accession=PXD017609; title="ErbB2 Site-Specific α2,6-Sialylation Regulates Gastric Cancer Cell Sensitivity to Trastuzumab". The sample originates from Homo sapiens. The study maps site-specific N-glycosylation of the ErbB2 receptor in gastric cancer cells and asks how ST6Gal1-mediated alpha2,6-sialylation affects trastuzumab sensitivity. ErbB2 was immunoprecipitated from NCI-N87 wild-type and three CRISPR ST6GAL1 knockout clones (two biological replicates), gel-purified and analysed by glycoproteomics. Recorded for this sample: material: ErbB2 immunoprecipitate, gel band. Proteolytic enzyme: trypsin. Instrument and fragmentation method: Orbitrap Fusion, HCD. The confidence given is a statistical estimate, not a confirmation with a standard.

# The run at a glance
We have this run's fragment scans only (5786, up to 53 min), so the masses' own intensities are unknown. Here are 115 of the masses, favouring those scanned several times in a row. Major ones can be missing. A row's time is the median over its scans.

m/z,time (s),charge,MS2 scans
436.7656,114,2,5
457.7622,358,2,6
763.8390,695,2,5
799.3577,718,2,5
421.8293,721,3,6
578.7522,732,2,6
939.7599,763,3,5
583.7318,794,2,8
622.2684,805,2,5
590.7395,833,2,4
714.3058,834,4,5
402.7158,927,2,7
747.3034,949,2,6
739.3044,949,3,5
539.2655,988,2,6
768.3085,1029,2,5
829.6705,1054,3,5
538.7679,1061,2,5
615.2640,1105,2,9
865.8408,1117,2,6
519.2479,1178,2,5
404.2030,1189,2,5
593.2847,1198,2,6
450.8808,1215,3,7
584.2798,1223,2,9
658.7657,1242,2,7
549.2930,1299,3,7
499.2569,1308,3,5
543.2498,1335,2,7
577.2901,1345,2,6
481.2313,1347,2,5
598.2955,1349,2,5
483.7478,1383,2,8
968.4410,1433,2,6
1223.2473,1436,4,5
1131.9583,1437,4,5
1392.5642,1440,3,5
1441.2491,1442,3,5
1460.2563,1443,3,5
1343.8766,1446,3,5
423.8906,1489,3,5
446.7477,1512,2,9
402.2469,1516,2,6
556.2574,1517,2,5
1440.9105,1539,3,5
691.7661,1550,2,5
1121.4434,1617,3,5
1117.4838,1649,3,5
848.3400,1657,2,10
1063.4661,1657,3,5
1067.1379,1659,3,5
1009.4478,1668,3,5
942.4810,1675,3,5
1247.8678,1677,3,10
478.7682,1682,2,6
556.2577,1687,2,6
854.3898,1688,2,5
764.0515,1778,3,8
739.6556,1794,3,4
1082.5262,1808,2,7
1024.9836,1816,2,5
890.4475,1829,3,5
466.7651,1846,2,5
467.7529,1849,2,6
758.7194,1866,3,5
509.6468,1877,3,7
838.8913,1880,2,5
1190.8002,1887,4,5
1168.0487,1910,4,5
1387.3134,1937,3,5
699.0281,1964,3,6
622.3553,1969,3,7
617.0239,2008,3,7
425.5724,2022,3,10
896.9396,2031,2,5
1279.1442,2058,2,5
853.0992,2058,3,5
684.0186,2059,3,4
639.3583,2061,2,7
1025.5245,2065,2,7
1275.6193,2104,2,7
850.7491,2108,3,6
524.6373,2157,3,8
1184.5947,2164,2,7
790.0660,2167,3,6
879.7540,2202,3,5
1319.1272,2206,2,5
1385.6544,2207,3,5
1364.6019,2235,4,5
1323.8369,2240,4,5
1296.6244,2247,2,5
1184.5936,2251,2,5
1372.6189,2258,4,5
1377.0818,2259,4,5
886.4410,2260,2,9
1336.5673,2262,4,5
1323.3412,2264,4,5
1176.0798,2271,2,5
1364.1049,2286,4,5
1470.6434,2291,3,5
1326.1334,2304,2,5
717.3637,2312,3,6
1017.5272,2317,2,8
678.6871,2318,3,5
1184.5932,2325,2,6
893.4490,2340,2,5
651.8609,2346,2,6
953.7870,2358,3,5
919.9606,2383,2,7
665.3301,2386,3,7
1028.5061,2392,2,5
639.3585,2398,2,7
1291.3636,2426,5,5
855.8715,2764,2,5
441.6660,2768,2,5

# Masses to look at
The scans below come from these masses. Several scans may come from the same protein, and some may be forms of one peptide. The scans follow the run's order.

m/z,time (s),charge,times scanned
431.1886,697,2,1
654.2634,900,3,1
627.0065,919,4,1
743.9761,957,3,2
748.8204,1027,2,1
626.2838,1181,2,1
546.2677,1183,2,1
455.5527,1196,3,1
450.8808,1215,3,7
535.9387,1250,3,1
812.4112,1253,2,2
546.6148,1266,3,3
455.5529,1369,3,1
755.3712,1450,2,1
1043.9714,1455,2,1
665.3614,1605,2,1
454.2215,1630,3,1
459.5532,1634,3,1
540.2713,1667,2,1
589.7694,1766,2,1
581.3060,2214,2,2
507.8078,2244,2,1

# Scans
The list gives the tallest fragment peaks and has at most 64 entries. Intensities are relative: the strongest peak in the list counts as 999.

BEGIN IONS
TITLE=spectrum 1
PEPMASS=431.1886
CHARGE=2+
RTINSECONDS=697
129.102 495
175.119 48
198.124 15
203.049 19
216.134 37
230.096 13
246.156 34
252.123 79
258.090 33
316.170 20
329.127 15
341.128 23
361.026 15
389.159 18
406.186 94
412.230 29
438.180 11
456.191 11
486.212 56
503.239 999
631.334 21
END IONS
Best match: C(pyrocam)SKPC(cam)AR, 0.75; or something else, 0.25
Fragment annotation: 503.24 y4, 406.19 y3, 252.12 y4++, 486.21 y4-NH3, 175.12 y1, 216.13 internal SK, 246.16 y2, 258.09 internal PC(cam), 341.13 b3-H2O, 631.33 y5, 316.17 y5++, 203.05 a2, 389.16 y3-NH3, 198.12 internal SK-H2O, 329.13 internal PC(cam)A, 230.10 internal PC(cam)-CO, 438.18 b4-H2O, 456.19 b4

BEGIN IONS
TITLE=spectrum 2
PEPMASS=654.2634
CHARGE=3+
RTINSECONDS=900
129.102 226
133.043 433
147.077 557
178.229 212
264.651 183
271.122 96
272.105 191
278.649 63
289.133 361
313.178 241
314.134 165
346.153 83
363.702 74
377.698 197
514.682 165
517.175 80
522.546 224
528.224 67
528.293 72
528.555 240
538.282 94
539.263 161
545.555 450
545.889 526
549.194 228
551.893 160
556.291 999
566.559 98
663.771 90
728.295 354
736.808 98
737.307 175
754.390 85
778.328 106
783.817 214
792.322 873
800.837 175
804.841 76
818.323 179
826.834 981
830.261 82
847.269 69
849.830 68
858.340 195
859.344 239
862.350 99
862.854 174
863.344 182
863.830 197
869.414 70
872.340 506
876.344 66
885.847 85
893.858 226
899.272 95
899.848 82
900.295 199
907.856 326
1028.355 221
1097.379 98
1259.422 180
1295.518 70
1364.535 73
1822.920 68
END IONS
Best match: C(cam)KGPLPTDC(cam)C(cam)HEQC(cam)AAG, 0.99
Fragment annotation: 556.29 b5, 792.32 b13++, 147.08 y2, 872.34 b14++, 133.04 a1, 289.13 b2, 728.30 b12++, 907.86 b15++, 783.82 b13-NH3++, 377.70 b7++, 863.83 b14-NH3++, 272.11 b2-NH3, 314.13 internal PTD, 539.26 b5-NH3, 271.12 b2-H2O, 538.28 b5-H2O, 663.77 b11++, 754.39 b7, 346.15 b3, 528.29 a5, 869.41 b8, 278.65 b5++

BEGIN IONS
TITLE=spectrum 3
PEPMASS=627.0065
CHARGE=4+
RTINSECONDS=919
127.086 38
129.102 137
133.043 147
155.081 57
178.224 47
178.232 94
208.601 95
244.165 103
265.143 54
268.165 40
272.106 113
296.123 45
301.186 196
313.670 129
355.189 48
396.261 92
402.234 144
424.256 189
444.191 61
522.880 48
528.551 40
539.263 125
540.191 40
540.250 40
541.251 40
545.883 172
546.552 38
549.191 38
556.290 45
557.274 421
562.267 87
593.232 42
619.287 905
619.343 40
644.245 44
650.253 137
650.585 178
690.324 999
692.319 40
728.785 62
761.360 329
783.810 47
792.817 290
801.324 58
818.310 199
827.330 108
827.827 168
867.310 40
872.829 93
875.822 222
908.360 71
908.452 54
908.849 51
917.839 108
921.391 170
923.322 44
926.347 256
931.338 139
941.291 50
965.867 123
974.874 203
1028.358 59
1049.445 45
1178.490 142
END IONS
Best match: no reliable match

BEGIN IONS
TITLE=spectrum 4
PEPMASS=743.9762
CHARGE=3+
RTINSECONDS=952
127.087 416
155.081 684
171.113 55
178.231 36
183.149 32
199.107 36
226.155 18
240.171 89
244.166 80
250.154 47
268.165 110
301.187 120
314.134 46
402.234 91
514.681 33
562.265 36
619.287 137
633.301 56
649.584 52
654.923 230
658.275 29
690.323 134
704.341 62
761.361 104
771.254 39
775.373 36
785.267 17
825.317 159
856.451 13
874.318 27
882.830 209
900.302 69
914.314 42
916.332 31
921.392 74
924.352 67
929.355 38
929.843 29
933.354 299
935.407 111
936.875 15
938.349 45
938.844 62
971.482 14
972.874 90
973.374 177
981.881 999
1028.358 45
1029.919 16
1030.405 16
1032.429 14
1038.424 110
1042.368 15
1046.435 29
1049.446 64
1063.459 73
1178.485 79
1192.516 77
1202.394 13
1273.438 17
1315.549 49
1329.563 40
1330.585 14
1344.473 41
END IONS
Best match: GPLPTDC(pam)C(cam)HEQC(cam)AAGC(cam)TGPK, 0.90
Fragment annotation: 981.88 y17++, 155.08 b2, 127.09 a2, 933.35 y16++, 654.92 y17+++, 882.83 y15++, 973.37 y17-NH3++, 825.32 y14++, 619.29 y6, 690.32 y7, 301.19 y3, 268.17 b3, 1038.42 y18++, 761.36 y8, 402.23 y4, 972.87 y17-H2O++, 240.17 a3, 244.17 y2, 1178.49 y11, 921.39 y9, 924.35 y16-H2O++, 1049.45 y10, 171.11 internal PT-CO, 1315.55 y12, 250.15 b3-H2O, 314.13 internal PTD, 562.27 y5, 199.11 internal PT, 658.28 y12++, 874.32 y15-NH3++, 226.16 y2-H2O, 785.27 internal PTDC(pam)C(cam)H, 1032.43 y10-NH3

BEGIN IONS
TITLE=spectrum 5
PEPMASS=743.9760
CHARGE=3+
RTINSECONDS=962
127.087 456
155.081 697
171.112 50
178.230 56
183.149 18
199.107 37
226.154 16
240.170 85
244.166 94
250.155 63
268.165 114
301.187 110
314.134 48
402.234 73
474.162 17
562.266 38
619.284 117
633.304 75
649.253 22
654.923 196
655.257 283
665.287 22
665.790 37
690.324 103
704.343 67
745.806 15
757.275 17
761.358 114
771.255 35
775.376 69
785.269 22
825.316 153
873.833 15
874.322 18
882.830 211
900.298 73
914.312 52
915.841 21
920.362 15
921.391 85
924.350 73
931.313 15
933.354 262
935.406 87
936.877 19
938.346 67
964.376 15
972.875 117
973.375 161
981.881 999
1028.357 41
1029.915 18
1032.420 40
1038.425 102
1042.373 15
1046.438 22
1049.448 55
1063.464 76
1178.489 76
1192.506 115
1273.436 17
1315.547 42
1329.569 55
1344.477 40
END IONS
The same precursor as scan 4 and at about the same time. A modification may sit on another residue here, which would move the fragments between the two sites. The peaks in common include scan 4's y8, y9, y10, y14++, y15++, y16++, y17++ and y17+++.
Best match: GPLPTDC(cam)C(cam)HE(me)QC(cam)AAGC(cam)TGPK, 0.80; or something else, 0.20
Fragment annotation: 981.88 y17++, 155.08 b2, 127.09 a2, 655.26 y17+++ isotope, 933.35 y16++, 882.83 y15++, 654.92 y17+++, 973.38 y17-NH3++, 825.32 y14++, 619.28 y6, 972.88 y17-H2O++, 1192.51 y11, 761.36 y8, 268.17 b3, 301.19 y3, 690.32 y7, 244.17 y2, 240.17 a3, 921.39 y9, 402.23 y4, 924.35 y16-H2O++, 250.16 b3-H2O, 1329.57 y12, 1049.45 y10, 171.11 internal PT-CO, 314.13 internal PTD, 1032.42 y10-NH3, 562.27 y5, 199.11 internal PT, 771.26 internal PTDC(cam)C(cam)H, 665.29 y12++, 874.32 y15-NH3++, 1029.92 y18-NH3++, 474.16 internal PTDC(cam), 226.15 y2-H2O, 873.83 y15-H2O++

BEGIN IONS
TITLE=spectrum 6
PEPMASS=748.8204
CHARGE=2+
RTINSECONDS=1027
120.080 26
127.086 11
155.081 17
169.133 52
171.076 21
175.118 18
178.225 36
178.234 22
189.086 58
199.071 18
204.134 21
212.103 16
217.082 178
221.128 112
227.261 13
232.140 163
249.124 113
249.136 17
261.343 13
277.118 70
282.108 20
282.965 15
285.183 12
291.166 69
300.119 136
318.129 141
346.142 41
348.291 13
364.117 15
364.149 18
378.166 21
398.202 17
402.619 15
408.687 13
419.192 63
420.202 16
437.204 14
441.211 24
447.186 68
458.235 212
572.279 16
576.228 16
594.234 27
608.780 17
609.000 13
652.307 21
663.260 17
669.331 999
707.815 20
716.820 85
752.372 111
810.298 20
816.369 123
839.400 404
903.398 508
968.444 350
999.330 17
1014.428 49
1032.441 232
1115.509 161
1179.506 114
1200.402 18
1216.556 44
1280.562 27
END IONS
Best match: TDTFESM(ox)PNPEGR, 0.99
Fragment annotation: 669.33 y6, 903.40 y8, 839.40 y8-CH4SO, 968.44 y9-CH4SO, 1032.44 y9, 458.24 y4, 217.08 b2, 232.14 y2, 1115.51 y10-CH4SO, 318.13 b3, 300.12 b3-H2O, 816.37 y7, 1179.51 y10, 249.12 internal TF, 221.13 internal TF-CO, 752.37 y7-CH4SO, 716.82 prec-CH4SO++, 277.12 internal FE, 447.19 b4-H2O, 189.09 a2, 1014.43 y9-H2O, 1216.56 y11-CH4SO, 346.14 internal DTF-H2O, 1280.56 y11, 120.08 imm. F, 441.21 y4-NH3, 378.17 internal TFE, 652.31 y6-NH3, 810.30 b7-H2O, 364.15 internal DTF, 199.07 b2-H2O, 175.12 y1, 663.26 b6-H2O, 576.23 b5-H2O, 572.28 y5, 212.10 internal PN, 364.12 internal ESM(ox), 408.69 y7++

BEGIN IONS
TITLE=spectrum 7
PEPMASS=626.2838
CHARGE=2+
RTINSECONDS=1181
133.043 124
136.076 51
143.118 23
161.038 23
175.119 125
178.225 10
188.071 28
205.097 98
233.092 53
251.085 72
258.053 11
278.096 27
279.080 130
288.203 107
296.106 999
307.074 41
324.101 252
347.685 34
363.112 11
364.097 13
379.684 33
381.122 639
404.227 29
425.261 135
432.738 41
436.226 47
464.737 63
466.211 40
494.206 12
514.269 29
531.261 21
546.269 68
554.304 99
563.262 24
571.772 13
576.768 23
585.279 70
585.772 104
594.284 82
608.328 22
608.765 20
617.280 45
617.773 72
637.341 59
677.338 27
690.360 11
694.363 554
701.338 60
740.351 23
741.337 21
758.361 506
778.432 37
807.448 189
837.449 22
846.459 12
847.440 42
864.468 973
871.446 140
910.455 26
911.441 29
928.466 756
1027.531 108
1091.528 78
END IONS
Best match: C(cam)YGLGM(ox)EHLR, 0.99
Fragment annotation: 296.11 a2, 864.47 y8-CH4SO, 928.47 y8, 381.12 b3, 694.36 y6-CH4SO, 758.36 y6, 324.10 b2, 807.45 y7-CH4SO, 871.45 y7, 425.26 y3, 175.12 y1, 133.04 a1, 1027.53 y9-CH4SO, 288.20 y2, 554.30 y4, 594.28 prec-CH4SO++, 1091.53 y9, 617.77 prec-NH3++, 546.27 y9++, 464.74 y8++, 701.34 y5, 637.34 y5-CH4SO, 136.08 imm. Y, 436.23 y7++, 617.28 prec-H2O++, 432.74 y8-CH4SO++, 466.21 a4, 347.69 y6-CH4SO++, 379.68 y6++, 514.27 y9-CH4SO++, 404.23 y7-CH4SO++, 911.44 y8-NH3, 910.46 y8-H2O, 740.35 y6-H2O, 741.34 y6-NH3, 494.21 b4, 363.11 b3-H2O

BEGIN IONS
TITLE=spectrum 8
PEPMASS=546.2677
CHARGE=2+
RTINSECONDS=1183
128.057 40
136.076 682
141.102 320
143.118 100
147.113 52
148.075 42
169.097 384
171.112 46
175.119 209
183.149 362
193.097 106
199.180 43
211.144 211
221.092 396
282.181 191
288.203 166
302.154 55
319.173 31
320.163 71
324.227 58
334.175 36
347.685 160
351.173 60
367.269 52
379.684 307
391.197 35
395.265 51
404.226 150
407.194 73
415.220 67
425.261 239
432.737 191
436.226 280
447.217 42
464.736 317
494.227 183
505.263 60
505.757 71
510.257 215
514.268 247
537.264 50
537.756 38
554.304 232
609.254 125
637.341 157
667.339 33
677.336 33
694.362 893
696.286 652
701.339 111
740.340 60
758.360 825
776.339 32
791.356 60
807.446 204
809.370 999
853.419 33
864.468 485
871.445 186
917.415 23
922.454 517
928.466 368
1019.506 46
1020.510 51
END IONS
Compared with scan 7, the neutral mass is about 160.03 Da lighter. The peaks in common include scan 7's y4, y5, y6, y6++, y7, y7++, y8 and y8++. Shifted by that mass: scan 7's b3 to 221.09 (b2 here), b4 to 334.18 (b3 here).
Best match: YGLGM(ox)EHLR, 0.99
Fragment annotation: 694.36 y6-CH4SO, 758.36 y6, 136.08 imm. Y, 864.47 y8-CH4SO, 221.09 b2, 928.47 y8, 464.74 y8++, 379.68 y6++, 436.23 y7++, 514.27 prec-CH4SO++, 425.26 y3, 554.30 y4, 175.12 y1, 807.45 y7-CH4SO, 432.74 y8-CH4SO++, 871.45 y7, 288.20 y2, 347.69 y6-CH4SO++, 637.34 y5-CH4SO, 404.23 y7-CH4SO++, 701.34 y5, 193.10 a2, 740.34 b7-CH4SO, 351.17 y5++, 537.26 prec-H2O++, 537.76 prec-NH3++, 334.18 b3, 391.20 b4, 853.42 b8-CH4SO, 319.17 y5-CH4SO++, 917.42 b8

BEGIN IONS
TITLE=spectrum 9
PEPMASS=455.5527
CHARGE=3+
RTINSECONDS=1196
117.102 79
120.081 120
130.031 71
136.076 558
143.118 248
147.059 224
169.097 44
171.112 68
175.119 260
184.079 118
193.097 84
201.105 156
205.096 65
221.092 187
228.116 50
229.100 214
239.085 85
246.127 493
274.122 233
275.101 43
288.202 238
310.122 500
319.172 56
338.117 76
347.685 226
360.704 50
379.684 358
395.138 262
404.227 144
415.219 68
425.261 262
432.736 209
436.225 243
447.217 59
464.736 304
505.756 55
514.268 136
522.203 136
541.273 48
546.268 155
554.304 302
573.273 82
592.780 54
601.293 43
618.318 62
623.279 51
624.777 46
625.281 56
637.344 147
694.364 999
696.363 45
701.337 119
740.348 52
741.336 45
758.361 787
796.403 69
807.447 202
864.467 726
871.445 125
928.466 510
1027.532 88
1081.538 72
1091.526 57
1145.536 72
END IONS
Relative to scan 7, this peptide measures about 113.08 Da heavier. Shared peaks include scan 7's y6, y6++, y7, y7++, y8, y8++, y9 and y9++.
Best match: VC(pam)YGLGM(ox)EHLR, 0.70; or something else, 0.30
Fragment annotation: 694.36 y6-CH4SO, 758.36 y6, 864.47 y8-CH4SO, 136.08 imm. Y, 928.47 y8, 310.12 internal C(pam)Y-CO, 246.13 a2, 379.68 y6++, 464.74 y8++, 554.30 y4, 395.14 internal C(pam)YG, 425.26 y3, 175.12 y1, 143.12 internal GL-CO, 436.23 y7++, 288.20 y2, 274.12 b2, 347.69 y6-CH4SO++, 432.74 y8-CH4SO++, 807.45 y7-CH4SO, 221.09 internal YG, 546.27 y9++, 637.34 y5-CH4SO, 404.23 y7-CH4SO++, 514.27 y9-CH4SO++, 871.45 y7, 701.34 y5, 1027.53 y9-CH4SO, 193.10 internal YG-CO, 338.12 internal C(pam)Y, 171.11 internal GL, 1091.53 y9, 625.28 y10-NH3++ isotope, 740.35 y6-H2O, 624.78 y10-NH3++, 741.34 y6-NH3

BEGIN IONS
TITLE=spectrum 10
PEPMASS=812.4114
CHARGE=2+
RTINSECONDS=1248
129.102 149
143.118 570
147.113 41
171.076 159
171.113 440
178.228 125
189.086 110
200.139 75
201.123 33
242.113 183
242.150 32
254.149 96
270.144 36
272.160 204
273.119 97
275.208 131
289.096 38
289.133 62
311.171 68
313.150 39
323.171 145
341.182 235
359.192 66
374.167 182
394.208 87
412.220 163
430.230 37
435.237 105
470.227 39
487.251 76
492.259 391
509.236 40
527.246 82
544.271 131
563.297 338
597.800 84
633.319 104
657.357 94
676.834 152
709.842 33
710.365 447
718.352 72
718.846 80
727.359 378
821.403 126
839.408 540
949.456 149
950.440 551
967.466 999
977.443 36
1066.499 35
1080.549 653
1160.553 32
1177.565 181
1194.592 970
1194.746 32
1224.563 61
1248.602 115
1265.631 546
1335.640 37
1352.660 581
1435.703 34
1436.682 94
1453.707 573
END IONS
Best match: AVTSANIQEFAGC(cam)KK, 0.99
Fragment annotation: 967.47 y8, 1194.59 y10, 1080.55 y9, 1352.66 y12, 1453.71 y13, 143.12 a2, 950.44 y8-NH3, 1265.63 y11, 839.41 y7, 710.37 y6, 171.11 b2, 492.26 y4, 727.36 y13++, 563.30 y5, 341.18 b4-H2O, 272.16 b3, 374.17 internal TSAN, 1177.57 y10-NH3, 412.22 b5-H2O, 171.08 internal TS-H2O, 676.83 y12++, 129.10 y1-H2O, 949.46 y8-H2O, 275.21 y2, 544.27 b6, 821.40 y7-H2O, 1248.60 y11-NH3, 189.09 internal TS, 435.24 y3, 633.32 y11++, 273.12 internal SAN, 254.15 b3-H2O, 1436.68 y13-NH3, 657.36 b7, 597.80 y10++, 527.25 b6-NH3, 718.85 y13-NH3++, 718.35 y13-H2O++, 359.19 b4, 289.13 internal C(cam)K, 147.11 y1, 289.10 internal AGC(cam), 1335.64 y12-NH3, 430.23 b5, 1435.70 y13-H2O, 201.12 internal VT, 242.15 internal IQ

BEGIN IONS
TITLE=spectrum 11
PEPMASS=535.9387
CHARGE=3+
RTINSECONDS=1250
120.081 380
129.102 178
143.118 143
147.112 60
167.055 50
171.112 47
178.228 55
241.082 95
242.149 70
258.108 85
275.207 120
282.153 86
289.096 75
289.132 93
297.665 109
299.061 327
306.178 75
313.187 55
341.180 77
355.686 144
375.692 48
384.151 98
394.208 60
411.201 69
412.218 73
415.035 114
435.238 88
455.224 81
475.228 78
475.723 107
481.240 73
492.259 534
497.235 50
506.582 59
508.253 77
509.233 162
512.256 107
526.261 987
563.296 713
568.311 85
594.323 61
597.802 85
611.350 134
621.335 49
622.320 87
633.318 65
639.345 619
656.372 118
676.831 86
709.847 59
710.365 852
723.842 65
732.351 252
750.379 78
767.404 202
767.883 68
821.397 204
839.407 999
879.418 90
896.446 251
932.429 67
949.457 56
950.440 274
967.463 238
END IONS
Compared with scan 10, the neutral mass is about 18.01 Da lighter. The peaks in common include scan 10's y4, y5, y6, y7, y8, y10++, y11++ and y12++. Shifted by that mass: scan 10's b4 to 341.18, b5 to 412.22, b6 to 526.26, b7 to 639.35.
Best match: AVT(-h2o)SANIQEFAGC(cam)KK, 0.80; or AVTS(-h2o)ANIQEFAGC(cam)KK, 0.10
Localization is not certain.
Fragment annotation, taking the likeliest candidate: 839.41 y7, 526.26 b6, 710.37 y6, 563.30 y5, 639.35 b7, 492.26 y4, 120.08 imm. F, 950.44 y8-NH3, 896.45 b9, 967.46 y8, 821.40 y7-H2O, 767.40 b8, 129.10 y1-H2O, 509.23 b6-NH3, 355.69 y6++, 143.12 a2, 611.35 a7, 275.21 y2, 512.26 y14+++, 475.72 y8-NH3++, 289.13 internal C(cam)K, 879.42 b9-NH3, 435.24 y3, 622.32 b7-NH3, 282.15 y5++, 676.83 y12++, 597.80 y10++, 258.11 internal QE, 475.23 y4-NH3, 750.38 b8-NH3, 341.18 b4, 508.25 b6-H2O, 289.10 internal AGC(cam), 412.22 b5, 242.15 internal IQ, 411.20 y7-H2O++, 767.88 y14++, 633.32 y11++, 394.21 b5-H2O, 147.11 y1, 949.46 y8-H2O, 313.19 a4, 621.34 b7-H2O, 171.11 b2

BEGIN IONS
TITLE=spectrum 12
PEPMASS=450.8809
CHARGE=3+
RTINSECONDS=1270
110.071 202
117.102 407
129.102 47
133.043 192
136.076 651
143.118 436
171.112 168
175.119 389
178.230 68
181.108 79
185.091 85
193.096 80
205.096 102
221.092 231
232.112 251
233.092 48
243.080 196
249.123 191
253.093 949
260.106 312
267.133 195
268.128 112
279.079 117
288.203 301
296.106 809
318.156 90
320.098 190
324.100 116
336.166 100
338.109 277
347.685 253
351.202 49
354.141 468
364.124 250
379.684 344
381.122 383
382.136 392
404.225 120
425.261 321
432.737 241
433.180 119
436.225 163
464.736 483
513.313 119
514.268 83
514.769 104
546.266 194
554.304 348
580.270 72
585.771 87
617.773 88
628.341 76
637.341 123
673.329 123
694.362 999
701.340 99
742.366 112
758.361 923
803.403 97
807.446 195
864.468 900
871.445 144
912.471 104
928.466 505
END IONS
Against scan 7, this peptide measures about 99.07 Da heavier. The peaks in common include scan 7's y5, y6, y6++, y7, y7++, y8, y8++ and y9++.
Best match: VC(cam)YGLGM(ox)EHLR, 0.99
Fragment annotation: 694.36 y6-CH4SO, 758.36 y6, 864.47 y8-CH4SO, 136.08 imm. Y, 928.47 y8, 464.74 y8++, 175.12 y1, 381.12 internal C(cam)YG, 554.30 y4, 379.68 y6++, 425.26 y3, 260.11 b2, 288.20 y2, 347.69 y6-CH4SO++, 232.11 a2, 432.74 y8-CH4SO++, 110.07 imm. H, 807.45 y7-CH4SO, 546.27 y9++, 133.04 imm. C(cam), 436.23 y7++, 871.45 y7, 637.34 y5-CH4SO, 404.23 y7-CH4SO++, 514.77 y9-CH4SO++ isotope, 701.34 y5, 617.77 y10-NH3++, 514.27 y9-CH4SO++

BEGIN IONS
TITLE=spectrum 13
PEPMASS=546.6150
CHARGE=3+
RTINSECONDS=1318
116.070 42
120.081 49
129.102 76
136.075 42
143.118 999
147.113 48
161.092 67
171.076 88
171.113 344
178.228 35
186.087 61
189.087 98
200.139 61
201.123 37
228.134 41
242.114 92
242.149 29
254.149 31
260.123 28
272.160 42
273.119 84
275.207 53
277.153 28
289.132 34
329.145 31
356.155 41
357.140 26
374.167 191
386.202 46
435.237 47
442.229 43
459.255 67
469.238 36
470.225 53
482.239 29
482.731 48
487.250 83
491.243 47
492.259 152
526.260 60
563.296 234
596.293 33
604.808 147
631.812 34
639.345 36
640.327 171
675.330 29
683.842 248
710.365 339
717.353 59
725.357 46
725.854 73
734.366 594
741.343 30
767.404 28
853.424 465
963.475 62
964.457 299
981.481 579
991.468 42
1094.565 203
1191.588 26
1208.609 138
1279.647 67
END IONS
Relative to scan 10, the neutral mass is about 14.01 Da heavier. Recurring here: that scan's b2, b3, y1, y2, y3, y4, y5 and y6. Moved by the same mass, divided by the ion's charge: scan 10's y7 to 853.42, y8 to 981.48, y9 to 1094.57, y10 to 1208.61, y10++ to 604.81.
Best match: AVTSANIQE(me)FAGC(cam)KK, 0.90
Fragment annotation: 143.12 a2, 734.37 y13++, 981.48 y8, 853.42 y7, 171.11 b2, 710.37 y6, 964.46 y8-NH3, 683.84 y12++, 563.30 y5, 1094.57 y9, 374.17 internal TSAN, 640.33 y11++, 492.26 y4, 604.81 y10++, 1208.61 y10, 189.09 internal TS, 242.11 internal TSA-H2O, 171.08 internal TS-H2O, 273.12 internal SAN, 129.10 y1-H2O, 725.85 y13-NH3++, 161.09 internal TS-CO, 1279.65 y11, 963.48 y8-H2O, 200.14 internal NI-CO, 186.09 internal AN, 526.26 b6-H2O, 275.21 y2, 120.08 imm. F, 482.73 y8-NH3++, 147.11 y1, 435.24 y3, 491.24 y8++, 386.20 internal SANI, 725.36 y13-H2O++, 272.16 b3, 228.13 internal NI, 201.12 internal VT, 639.35 b7-H2O, 631.81 y11-NH3++, 289.13 internal C(cam)K, 596.29 y10-NH3++, 254.15 b3-H2O, 242.15 internal IQ, 675.33 y12-NH3++, 482.24 y8-H2O++, 767.40 b8-H2O, 260.12 internal TSA, 1191.59 y10-NH3

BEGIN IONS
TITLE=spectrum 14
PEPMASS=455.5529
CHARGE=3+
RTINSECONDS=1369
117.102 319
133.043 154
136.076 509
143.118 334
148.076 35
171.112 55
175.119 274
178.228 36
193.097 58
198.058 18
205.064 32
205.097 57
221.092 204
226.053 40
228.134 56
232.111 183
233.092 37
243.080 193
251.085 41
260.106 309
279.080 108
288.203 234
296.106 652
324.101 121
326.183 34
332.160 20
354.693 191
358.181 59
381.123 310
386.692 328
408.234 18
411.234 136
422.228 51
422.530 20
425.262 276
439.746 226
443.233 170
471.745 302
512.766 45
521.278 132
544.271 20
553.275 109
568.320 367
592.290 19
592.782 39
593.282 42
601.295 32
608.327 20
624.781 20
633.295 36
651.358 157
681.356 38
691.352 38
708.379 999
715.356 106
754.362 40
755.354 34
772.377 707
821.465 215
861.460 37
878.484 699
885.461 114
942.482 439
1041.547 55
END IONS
Against scan 12, this peptide measures about 14.02 Da heavier. The peaks in common include scan 12's b2, y1, y2 and y3. Moved by the same mass, divided by the ion's charge: that scan's y4 to 568.32, y5 to 715.36, y6 to 772.38, y6++ to 386.69, y7 to 885.46.
Best match: VC(cam)YGLGM(ox)E(me)HLR, 0.90
Fragment annotation: 708.38 y6-CH4SO, 772.38 y6, 878.48 y8-CH4SO, 296.11 internal C(cam)Y-CO, 136.08 imm. Y, 942.48 y8, 568.32 y4, 143.12 internal GL-CO, 386.69 y6++, 381.12 internal C(cam)YG, 260.11 b2, 471.75 y8++, 425.26 y3, 175.12 y1, 288.20 y2, 439.75 y8-CH4SO++, 821.47 y7-CH4SO, 221.09 internal YG, 354.69 y6-CH4SO++, 232.11 a2, 443.23 y7++, 651.36 y5-CH4SO, 133.04 imm. C(cam), 411.23 y7-CH4SO++, 521.28 y9-CH4SO++, 324.10 internal C(cam)Y, 885.46 y7, 553.28 y9++, 715.36 y5, 358.18 y5++, 193.10 internal YG-CO, 228.13 internal GLG, 171.11 internal GL, 1041.55 y9-CH4SO, 754.36 y6-H2O, 633.30 y10++, 755.35 y6-NH3, 326.18 y5-CH4SO++, 601.30 y10-CH4SO++, 205.06 internal GM(ox), 422.53 y10+++, 544.27 y9-H2O++, 624.78 y10-NH3++, 408.23 y3-NH3

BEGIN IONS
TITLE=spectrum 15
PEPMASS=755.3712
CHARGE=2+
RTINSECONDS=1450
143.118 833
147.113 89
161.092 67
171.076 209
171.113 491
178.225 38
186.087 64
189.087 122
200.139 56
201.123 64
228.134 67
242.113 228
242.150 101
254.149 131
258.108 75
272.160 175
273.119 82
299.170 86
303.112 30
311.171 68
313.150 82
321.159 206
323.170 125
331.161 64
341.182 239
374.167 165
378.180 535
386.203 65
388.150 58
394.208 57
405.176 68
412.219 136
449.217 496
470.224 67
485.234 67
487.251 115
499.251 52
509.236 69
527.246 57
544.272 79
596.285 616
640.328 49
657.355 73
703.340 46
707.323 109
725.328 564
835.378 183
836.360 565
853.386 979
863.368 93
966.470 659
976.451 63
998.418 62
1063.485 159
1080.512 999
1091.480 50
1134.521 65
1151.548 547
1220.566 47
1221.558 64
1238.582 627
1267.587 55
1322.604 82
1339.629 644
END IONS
Compared with scan 10, this peptide measures about 114.08 Da lighter. Shared peaks include that scan's b2, b3, b6, b7 and y1. Moved by the same mass: that scan's y3 to 321.16 (y2 here), y4 to 378.18 (y3 here), y5 to 449.22 (y4 here), y6 to 596.29 (y5 here), y7 to 725.33 (y6 here).
Best match: AVTSANIQEFAGC(pam)K, 0.90
Fragment annotation: 1080.51 y9, 853.39 y7, 143.12 a2, 966.47 y8, 1339.63 y12, 1238.58 y11, 596.29 y5, 836.36 y7-NH3, 725.33 y6, 1151.55 y10, 378.18 y3, 449.22 y4, 171.11 b2, 341.18 b4-H2O, 171.08 internal TS-H2O, 321.16 y2, 835.38 y7-H2O, 272.16 b3, 374.17 internal TSAN, 1063.49 y9-NH3, 412.22 b5-H2O, 254.15 b3-H2O, 189.09 internal TS, 707.32 y6-H2O, 242.15 internal IQ, 147.11 y1, 299.17 internal ANI, 1322.60 y12-NH3, 273.12 internal SAN, 544.27 b6, 258.11 internal QE, 657.36 b7, 405.18 internal QEF, 161.09 internal TS-CO, 485.23 internal NIQE, 228.13 internal NI, 1134.52 y10-NH3, 386.20 internal SANI, 1221.56 y11-NH3, 186.09 internal AN, 201.12 internal VT, 527.25 b6-NH3, 200.14 internal NI-CO, 640.33 b7-NH3, 1220.57 y11-H2O, 303.11 internal AGC(pam)

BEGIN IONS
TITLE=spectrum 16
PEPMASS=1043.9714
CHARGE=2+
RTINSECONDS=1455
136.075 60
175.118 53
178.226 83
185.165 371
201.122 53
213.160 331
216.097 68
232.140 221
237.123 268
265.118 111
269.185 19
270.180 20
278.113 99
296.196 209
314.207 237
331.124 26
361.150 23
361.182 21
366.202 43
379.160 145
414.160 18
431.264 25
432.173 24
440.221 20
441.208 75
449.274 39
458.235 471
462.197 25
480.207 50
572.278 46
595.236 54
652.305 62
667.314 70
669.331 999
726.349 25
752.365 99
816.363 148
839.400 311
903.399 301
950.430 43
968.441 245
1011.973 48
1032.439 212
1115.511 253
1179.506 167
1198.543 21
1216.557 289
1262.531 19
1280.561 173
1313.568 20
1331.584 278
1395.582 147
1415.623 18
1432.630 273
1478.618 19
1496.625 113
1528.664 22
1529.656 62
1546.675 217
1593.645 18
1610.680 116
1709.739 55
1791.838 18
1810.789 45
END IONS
Against scan 6, this peptide measures about 590.30 Da heavier. The peaks in common include that scan's y4, y5, y6, y7, y8, y9, y10 and y11.
Best match: LVTYNTDTFESM(ox)PNPEGR, 0.99
Fragment annotation: 669.33 y6, 458.24 y4, 185.17 a2, 213.16 b2, 839.40 y8-CH4SO, 903.40 y8, 1216.56 y11-CH4SO, 1331.58 y12-CH4SO, 1432.63 y13-CH4SO, 237.12 internal TY-CO, 1115.51 y10-CH4SO, 968.44 y9-CH4SO, 314.21 b3, 232.14 y2, 1546.68 y14-CH4SO, 1032.44 y9, 296.20 b3-H2O, 1280.56 y11, 1179.51 y10, 816.36 y7, 1395.58 y12, 379.16 internal TYN, 1610.68 y14, 1496.63 y13, 265.12 internal TY, 752.37 y7-CH4SO, 278.11 internal YN, 441.21 y4-NH3, 216.10 internal NT, 652.31 y6-NH3, 136.08 imm. Y, 1709.74 b15-NH3, 201.12 internal VT, 175.12 y1, 480.21 internal TYNT, 1011.97 prec-CH4SO++, 572.28 y5, 1810.79 y16-CH4SO, 331.12 internal NTD, 432.17 internal NTDT, 361.15 internal TYN-H2O, 361.18 y3, 440.22 y4-H2O, 1478.62 y13-H2O, 1593.65 y14-NH3

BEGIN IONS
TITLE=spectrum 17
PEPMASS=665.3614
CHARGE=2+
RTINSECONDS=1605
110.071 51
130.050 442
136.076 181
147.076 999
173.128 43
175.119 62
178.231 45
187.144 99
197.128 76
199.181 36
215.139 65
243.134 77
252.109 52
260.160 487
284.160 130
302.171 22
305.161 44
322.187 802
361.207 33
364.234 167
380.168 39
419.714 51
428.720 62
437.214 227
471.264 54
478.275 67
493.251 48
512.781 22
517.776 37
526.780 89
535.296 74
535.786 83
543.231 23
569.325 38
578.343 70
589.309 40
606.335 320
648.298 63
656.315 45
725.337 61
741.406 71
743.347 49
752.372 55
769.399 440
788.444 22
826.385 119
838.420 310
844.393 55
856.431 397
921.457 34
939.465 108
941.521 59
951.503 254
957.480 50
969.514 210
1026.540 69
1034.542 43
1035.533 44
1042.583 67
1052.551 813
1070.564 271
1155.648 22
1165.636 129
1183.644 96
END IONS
Best match: ILHNGAYSLTLQ, 0.99
Fragment annotation: 147.08 y1, 1052.55 b10-H2O, 260.16 y2, 130.05 y1-NH3, 769.40 b7, 856.43 b8, 606.34 b6, 838.42 b8-H2O, 1070.56 b10, 951.50 b9-H2O, 969.51 b9, 136.08 imm. Y, 364.23 b3, 284.16 internal SLT-H2O, 1165.64 b11-H2O, 187.14 internal LT-CO, 1183.64 b11, 526.78 b10-H2O++, 535.79 b10++, 243.13 y2-NH3, 197.13 internal LT-H2O, 535.30 b5, 741.41 a7, 578.34 a6, 478.28 b4, 215.14 internal LT, 428.72 b8++, 941.52 a9, 752.37 b7-NH3, 252.11 internal HN, 419.71 b8-H2O++, 110.07 imm. H, 589.31 b6-NH3, 380.17 internal HNGA, 199.18 a2, 361.21 y3, 302.17 internal SLT, 1155.65 a11

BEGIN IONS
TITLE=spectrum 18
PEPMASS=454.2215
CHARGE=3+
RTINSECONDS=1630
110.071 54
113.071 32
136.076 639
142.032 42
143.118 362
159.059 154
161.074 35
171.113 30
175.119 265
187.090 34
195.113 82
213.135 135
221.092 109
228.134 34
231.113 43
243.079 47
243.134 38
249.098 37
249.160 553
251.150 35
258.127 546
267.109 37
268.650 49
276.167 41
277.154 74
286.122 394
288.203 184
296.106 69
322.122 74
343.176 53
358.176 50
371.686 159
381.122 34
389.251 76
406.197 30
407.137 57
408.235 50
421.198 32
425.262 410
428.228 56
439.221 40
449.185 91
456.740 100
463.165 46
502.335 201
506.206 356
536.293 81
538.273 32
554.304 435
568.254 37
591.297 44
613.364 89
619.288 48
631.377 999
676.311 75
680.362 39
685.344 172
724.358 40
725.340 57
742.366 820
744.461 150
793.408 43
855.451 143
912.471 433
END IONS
Compared with scan 12, this peptide measures about 10.02 Da heavier. Recurring here: that scan's y1, y2, y3 and y4.
Best match: (+26)-VC(cam)YGLGMEHLR, 0.90
Fragment annotation: 742.37 y6, 136.08 imm. Y, 258.13 a2, 554.30 y4, 912.47 y8, 425.26 y3, 286.12 b2, 143.12 internal GL-CO, 506.21 b4, 175.12 y1, 288.20 y2, 685.34 y5, 371.69 y6++, 855.45 y7, 213.14 y3++, 221.09 internal YG, 456.74 y8++, 449.19 b3, 536.29 y4-H2O, 676.31 b6, 725.34 y6-NH3, 428.23 y7++, 110.07 imm. H, 343.18 y5++, 408.24 y3-NH3, 268.65 y4-H2O++, 619.29 b5, 591.30 a5, 724.36 y6-H2O, 267.11 internal EH, 249.10 internal EH-H2O, 251.15 internal HL, 381.12 internal C(cam)YG, 228.13 internal GLG, 538.27 y9++, 171.11 internal GL

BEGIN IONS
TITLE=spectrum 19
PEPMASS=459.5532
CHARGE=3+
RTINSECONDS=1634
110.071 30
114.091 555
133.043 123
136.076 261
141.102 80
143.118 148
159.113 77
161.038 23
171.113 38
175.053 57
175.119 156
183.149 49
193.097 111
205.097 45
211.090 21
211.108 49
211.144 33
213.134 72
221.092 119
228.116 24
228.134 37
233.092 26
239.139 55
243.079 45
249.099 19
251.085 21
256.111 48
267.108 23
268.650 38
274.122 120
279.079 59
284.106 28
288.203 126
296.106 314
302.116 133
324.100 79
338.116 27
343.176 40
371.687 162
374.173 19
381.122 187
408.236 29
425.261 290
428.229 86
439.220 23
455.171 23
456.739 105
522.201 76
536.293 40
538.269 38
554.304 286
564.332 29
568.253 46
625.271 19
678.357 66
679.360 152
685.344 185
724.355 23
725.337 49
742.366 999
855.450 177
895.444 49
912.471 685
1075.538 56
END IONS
Against scan 18, the neutral mass is about 16.00 Da heavier. The peaks in common include scan 18's y5++, y6, y6++, y7, y7++, y8, y8++ and y9++. Shifted by that mass: scan 18's b2 to 302.12, b4 to 522.20.
Best match: (ac)-VC(cam)YGLGMEHLR, 0.90
Fragment annotation: 742.37 y6, 912.47 y8, 114.09 a1, 296.11 internal C(cam)Y-CO, 425.26 y3, 554.30 y4, 136.08 imm. Y, 381.12 internal C(cam)YG, 685.34 y5, 855.45 y7, 371.69 y6++, 175.12 y1, 143.12 internal GL-CO, 302.12 b2, 288.20 y2, 133.04 imm. C(cam), 274.12 a2, 221.09 internal YG, 193.10 internal YG-CO, 456.74 y8++, 428.23 y7++, 324.10 internal C(cam)Y, 522.20 b4, 213.13 y3++, 1075.54 y9, 725.34 y6-NH3, 895.44 y8-NH3, 343.18 y5++, 536.29 y4-H2O, 171.11 internal GL, 538.27 y9++, 268.65 y4-H2O++, 228.13 internal GLG, 110.07 imm. H, 408.24 y3-NH3, 284.11 b2-H2O, 267.11 internal EH, 724.36 y6-H2O, 455.17 internal GMEH, 249.10 internal EH-H2O

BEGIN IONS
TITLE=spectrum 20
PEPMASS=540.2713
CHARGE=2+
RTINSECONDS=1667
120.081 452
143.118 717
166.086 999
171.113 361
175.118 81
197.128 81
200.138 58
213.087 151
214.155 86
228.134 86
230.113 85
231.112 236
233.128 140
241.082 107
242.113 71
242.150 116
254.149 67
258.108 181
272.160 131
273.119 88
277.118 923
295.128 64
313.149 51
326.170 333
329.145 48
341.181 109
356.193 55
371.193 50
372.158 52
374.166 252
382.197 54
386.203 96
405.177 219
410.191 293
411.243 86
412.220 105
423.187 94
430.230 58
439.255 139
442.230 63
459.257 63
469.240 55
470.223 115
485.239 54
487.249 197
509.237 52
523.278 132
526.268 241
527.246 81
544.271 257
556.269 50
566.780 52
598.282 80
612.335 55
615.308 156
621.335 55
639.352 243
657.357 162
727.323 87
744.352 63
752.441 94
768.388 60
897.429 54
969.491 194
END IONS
Relative to scan 10, this peptide measures about 544.28 Da lighter. The peaks in common include scan 10's b2, b3, b5, b6 and b7. Shifted by that mass: that scan's y6 to 166.09 (y1 here), y7 to 295.13 (y2 here), y8 to 423.19 (y3 here).
Best match: AVTSANIQEF, 0.99
Fragment annotation: 166.09 y1, 277.12 y2-H2O, 143.12 a2, 120.08 imm. F, 171.11 b2, 544.27 b6, 374.17 internal TSAN, 639.35 b7-H2O, 405.18 y3-H2O, 258.11 internal QE, 657.36 b7, 272.16 b3, 242.15 internal IQ, 341.18 b4-H2O, 412.22 b5-H2O, 386.20 internal SANI, 423.19 y3, 273.12 internal SAN, 228.13 internal NI, 214.16 internal IQ-CO, 230.11 internal QE-CO, 527.25 b6-NH3, 254.15 b3-H2O, 295.13 y2, 768.39 b8-NH3, 430.23 b5, 200.14 internal NI-CO, 356.19 internal NIQ, 485.24 internal NIQE, 897.43 b9-NH3, 371.19 internal IQE

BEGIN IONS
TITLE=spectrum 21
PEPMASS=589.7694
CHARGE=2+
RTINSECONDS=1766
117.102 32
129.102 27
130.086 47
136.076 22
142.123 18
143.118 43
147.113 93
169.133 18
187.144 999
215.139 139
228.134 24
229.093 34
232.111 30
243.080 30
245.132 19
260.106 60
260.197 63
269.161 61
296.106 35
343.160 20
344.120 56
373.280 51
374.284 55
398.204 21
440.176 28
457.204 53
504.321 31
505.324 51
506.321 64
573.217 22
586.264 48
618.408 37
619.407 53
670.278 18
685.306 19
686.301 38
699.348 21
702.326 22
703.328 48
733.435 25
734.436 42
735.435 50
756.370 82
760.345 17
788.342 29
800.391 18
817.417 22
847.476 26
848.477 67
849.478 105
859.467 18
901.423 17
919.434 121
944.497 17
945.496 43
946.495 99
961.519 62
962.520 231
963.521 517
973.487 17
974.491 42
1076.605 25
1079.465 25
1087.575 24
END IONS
Against scan 12, this peptide measures about 172.10 Da lighter. The peaks in common include scan 12's b2. Shifted by that mass: that scan's y6 to 586.26 (y5 here), y7 to 699.35 (y6 here), y8 to 756.37 (y7 here).
Best match: VC(cam)YGLGMEHL, 0.90
Fragment annotation: 919.43 y8, 756.37 y7, 269.16 y2, 260.11 b2, 586.26 y5, 232.11 a2, 1079.47 y9, 136.08 imm. Y, 699.35 y6, 398.20 y3, 901.42 y8-H2O

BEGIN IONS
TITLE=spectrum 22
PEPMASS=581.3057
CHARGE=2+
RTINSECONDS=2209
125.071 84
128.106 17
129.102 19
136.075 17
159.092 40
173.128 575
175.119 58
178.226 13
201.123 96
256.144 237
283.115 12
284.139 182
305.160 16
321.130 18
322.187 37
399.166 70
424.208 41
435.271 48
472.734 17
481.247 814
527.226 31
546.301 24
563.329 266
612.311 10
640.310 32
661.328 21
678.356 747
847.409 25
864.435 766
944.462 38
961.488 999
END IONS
Best match: TVPWDQLFR, 0.99
Fragment annotation: 961.49 y7, 481.25 y7++, 864.44 y6, 678.36 y5, 173.13 a2, 563.33 y4, 256.14 internal PW-CO, 284.14 internal PW, 201.12 b2, 399.17 internal PWD, 175.12 y1, 435.27 y3, 424.21 y6-NH3++, 159.09 imm. W, 944.46 y7-NH3, 322.19 y2, 640.31 internal PWDQL, 527.23 internal PWDQ, 847.41 y6-NH3, 546.30 y4-NH3, 661.33 y5-NH3, 472.73 y7-NH3++, 305.16 y2-NH3

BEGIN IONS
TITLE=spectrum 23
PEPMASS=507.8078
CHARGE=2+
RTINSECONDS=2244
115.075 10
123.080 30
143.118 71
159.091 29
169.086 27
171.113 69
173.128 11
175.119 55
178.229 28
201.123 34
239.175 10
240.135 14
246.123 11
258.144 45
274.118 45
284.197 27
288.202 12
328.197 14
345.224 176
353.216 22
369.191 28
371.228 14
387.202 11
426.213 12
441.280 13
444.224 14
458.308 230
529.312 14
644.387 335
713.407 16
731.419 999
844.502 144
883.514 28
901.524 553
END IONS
Best match: LGISWLGLR, 0.99
Fragment annotation: 731.42 y6, 901.52 y8, 644.39 y5, 458.31 y4, 345.22 y3, 844.50 y7, 143.12 a2, 171.11 b2, 175.12 y1, 258.14 internal GIS, 274.12 internal SW, 201.12 internal IS, 159.09 imm. W, 369.19 internal ISW-H2O, 883.51 y8-H2O, 284.20 b3, 353.22 b4-H2O, 713.41 y6-H2O, 371.23 b4, 240.14 internal GIS-H2O, 328.20 y3-NH3, 444.22 internal GISW, 441.28 y4-NH3, 288.20 y2, 173.13 internal IS-CO, 387.20 internal ISW, 246.12 internal SW-CO

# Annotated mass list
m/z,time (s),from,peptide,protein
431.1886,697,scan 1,C(pyrocam)SKPC(cam)AR (uncertain),"ERBB2, if the peptide is right"
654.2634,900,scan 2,C(cam)KGPLPTDC(cam)C(cam)HEQC(cam)AAG,ERBB2
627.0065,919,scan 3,not assigned,-
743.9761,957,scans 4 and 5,GPLPTDC(pam)C(cam)HEQC(cam)AAGC(cam)TGPK,ERBB2
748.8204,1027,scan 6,TDTFESM(ox)PNPEGR,ERBB2
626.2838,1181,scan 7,C(cam)YGLGM(ox)EHLR,ERBB2
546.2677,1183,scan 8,YGLGM(ox)EHLR,ERBB2
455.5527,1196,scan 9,VC(pam)YGLGM(ox)EHLR (uncertain),"ERBB2, if the peptide is right"
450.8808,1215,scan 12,VC(cam)YGLGM(ox)EHLR,ERBB2
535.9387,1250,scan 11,AVT(-h2o)SANIQEFAGC(cam)KK (site uncertain),ERBB2
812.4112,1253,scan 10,AVTSANIQEFAGC(cam)KK,ERBB2
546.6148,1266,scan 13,AVTSANIQE(me)FAGC(cam)KK,ERBB2
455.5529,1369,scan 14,VC(cam)YGLGM(ox)E(me)HLR,ERBB2
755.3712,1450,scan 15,AVTSANIQEFAGC(pam)K,ERBB2
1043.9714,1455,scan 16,LVTYNTDTFESM(ox)PNPEGR,ERBB2
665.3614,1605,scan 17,ILHNGAYSLTLQ,ERBB2
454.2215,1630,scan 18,(+26)-VC(cam)YGLGMEHLR,ERBB2
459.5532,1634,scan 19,(ac)-VC(cam)YGLGMEHLR,ERBB2
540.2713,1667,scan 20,AVTSANIQEF,ERBB2
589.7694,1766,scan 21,VC(cam)YGLGMEHL,ERBB2
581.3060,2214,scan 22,TVPWDQLFR,ERBB2
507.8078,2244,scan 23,LGISWLGLR,ERBB2

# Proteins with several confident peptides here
- Scans 2, 4, 6, 7, 8, 10, 11, 12, 13, 14, 15, 16, 17, 18, 19, 20, 21, 22 and 23: 14 peptides of Receptor tyrosine-protein kinase erbB-2 (ERBB2, P04626). These scans cover residues 227-248, 271-288, 341-351, 355-369, 435-446, 448-456 and 479-487 of its 1255 residues. Scans 1, 5 and 9 may belong here too.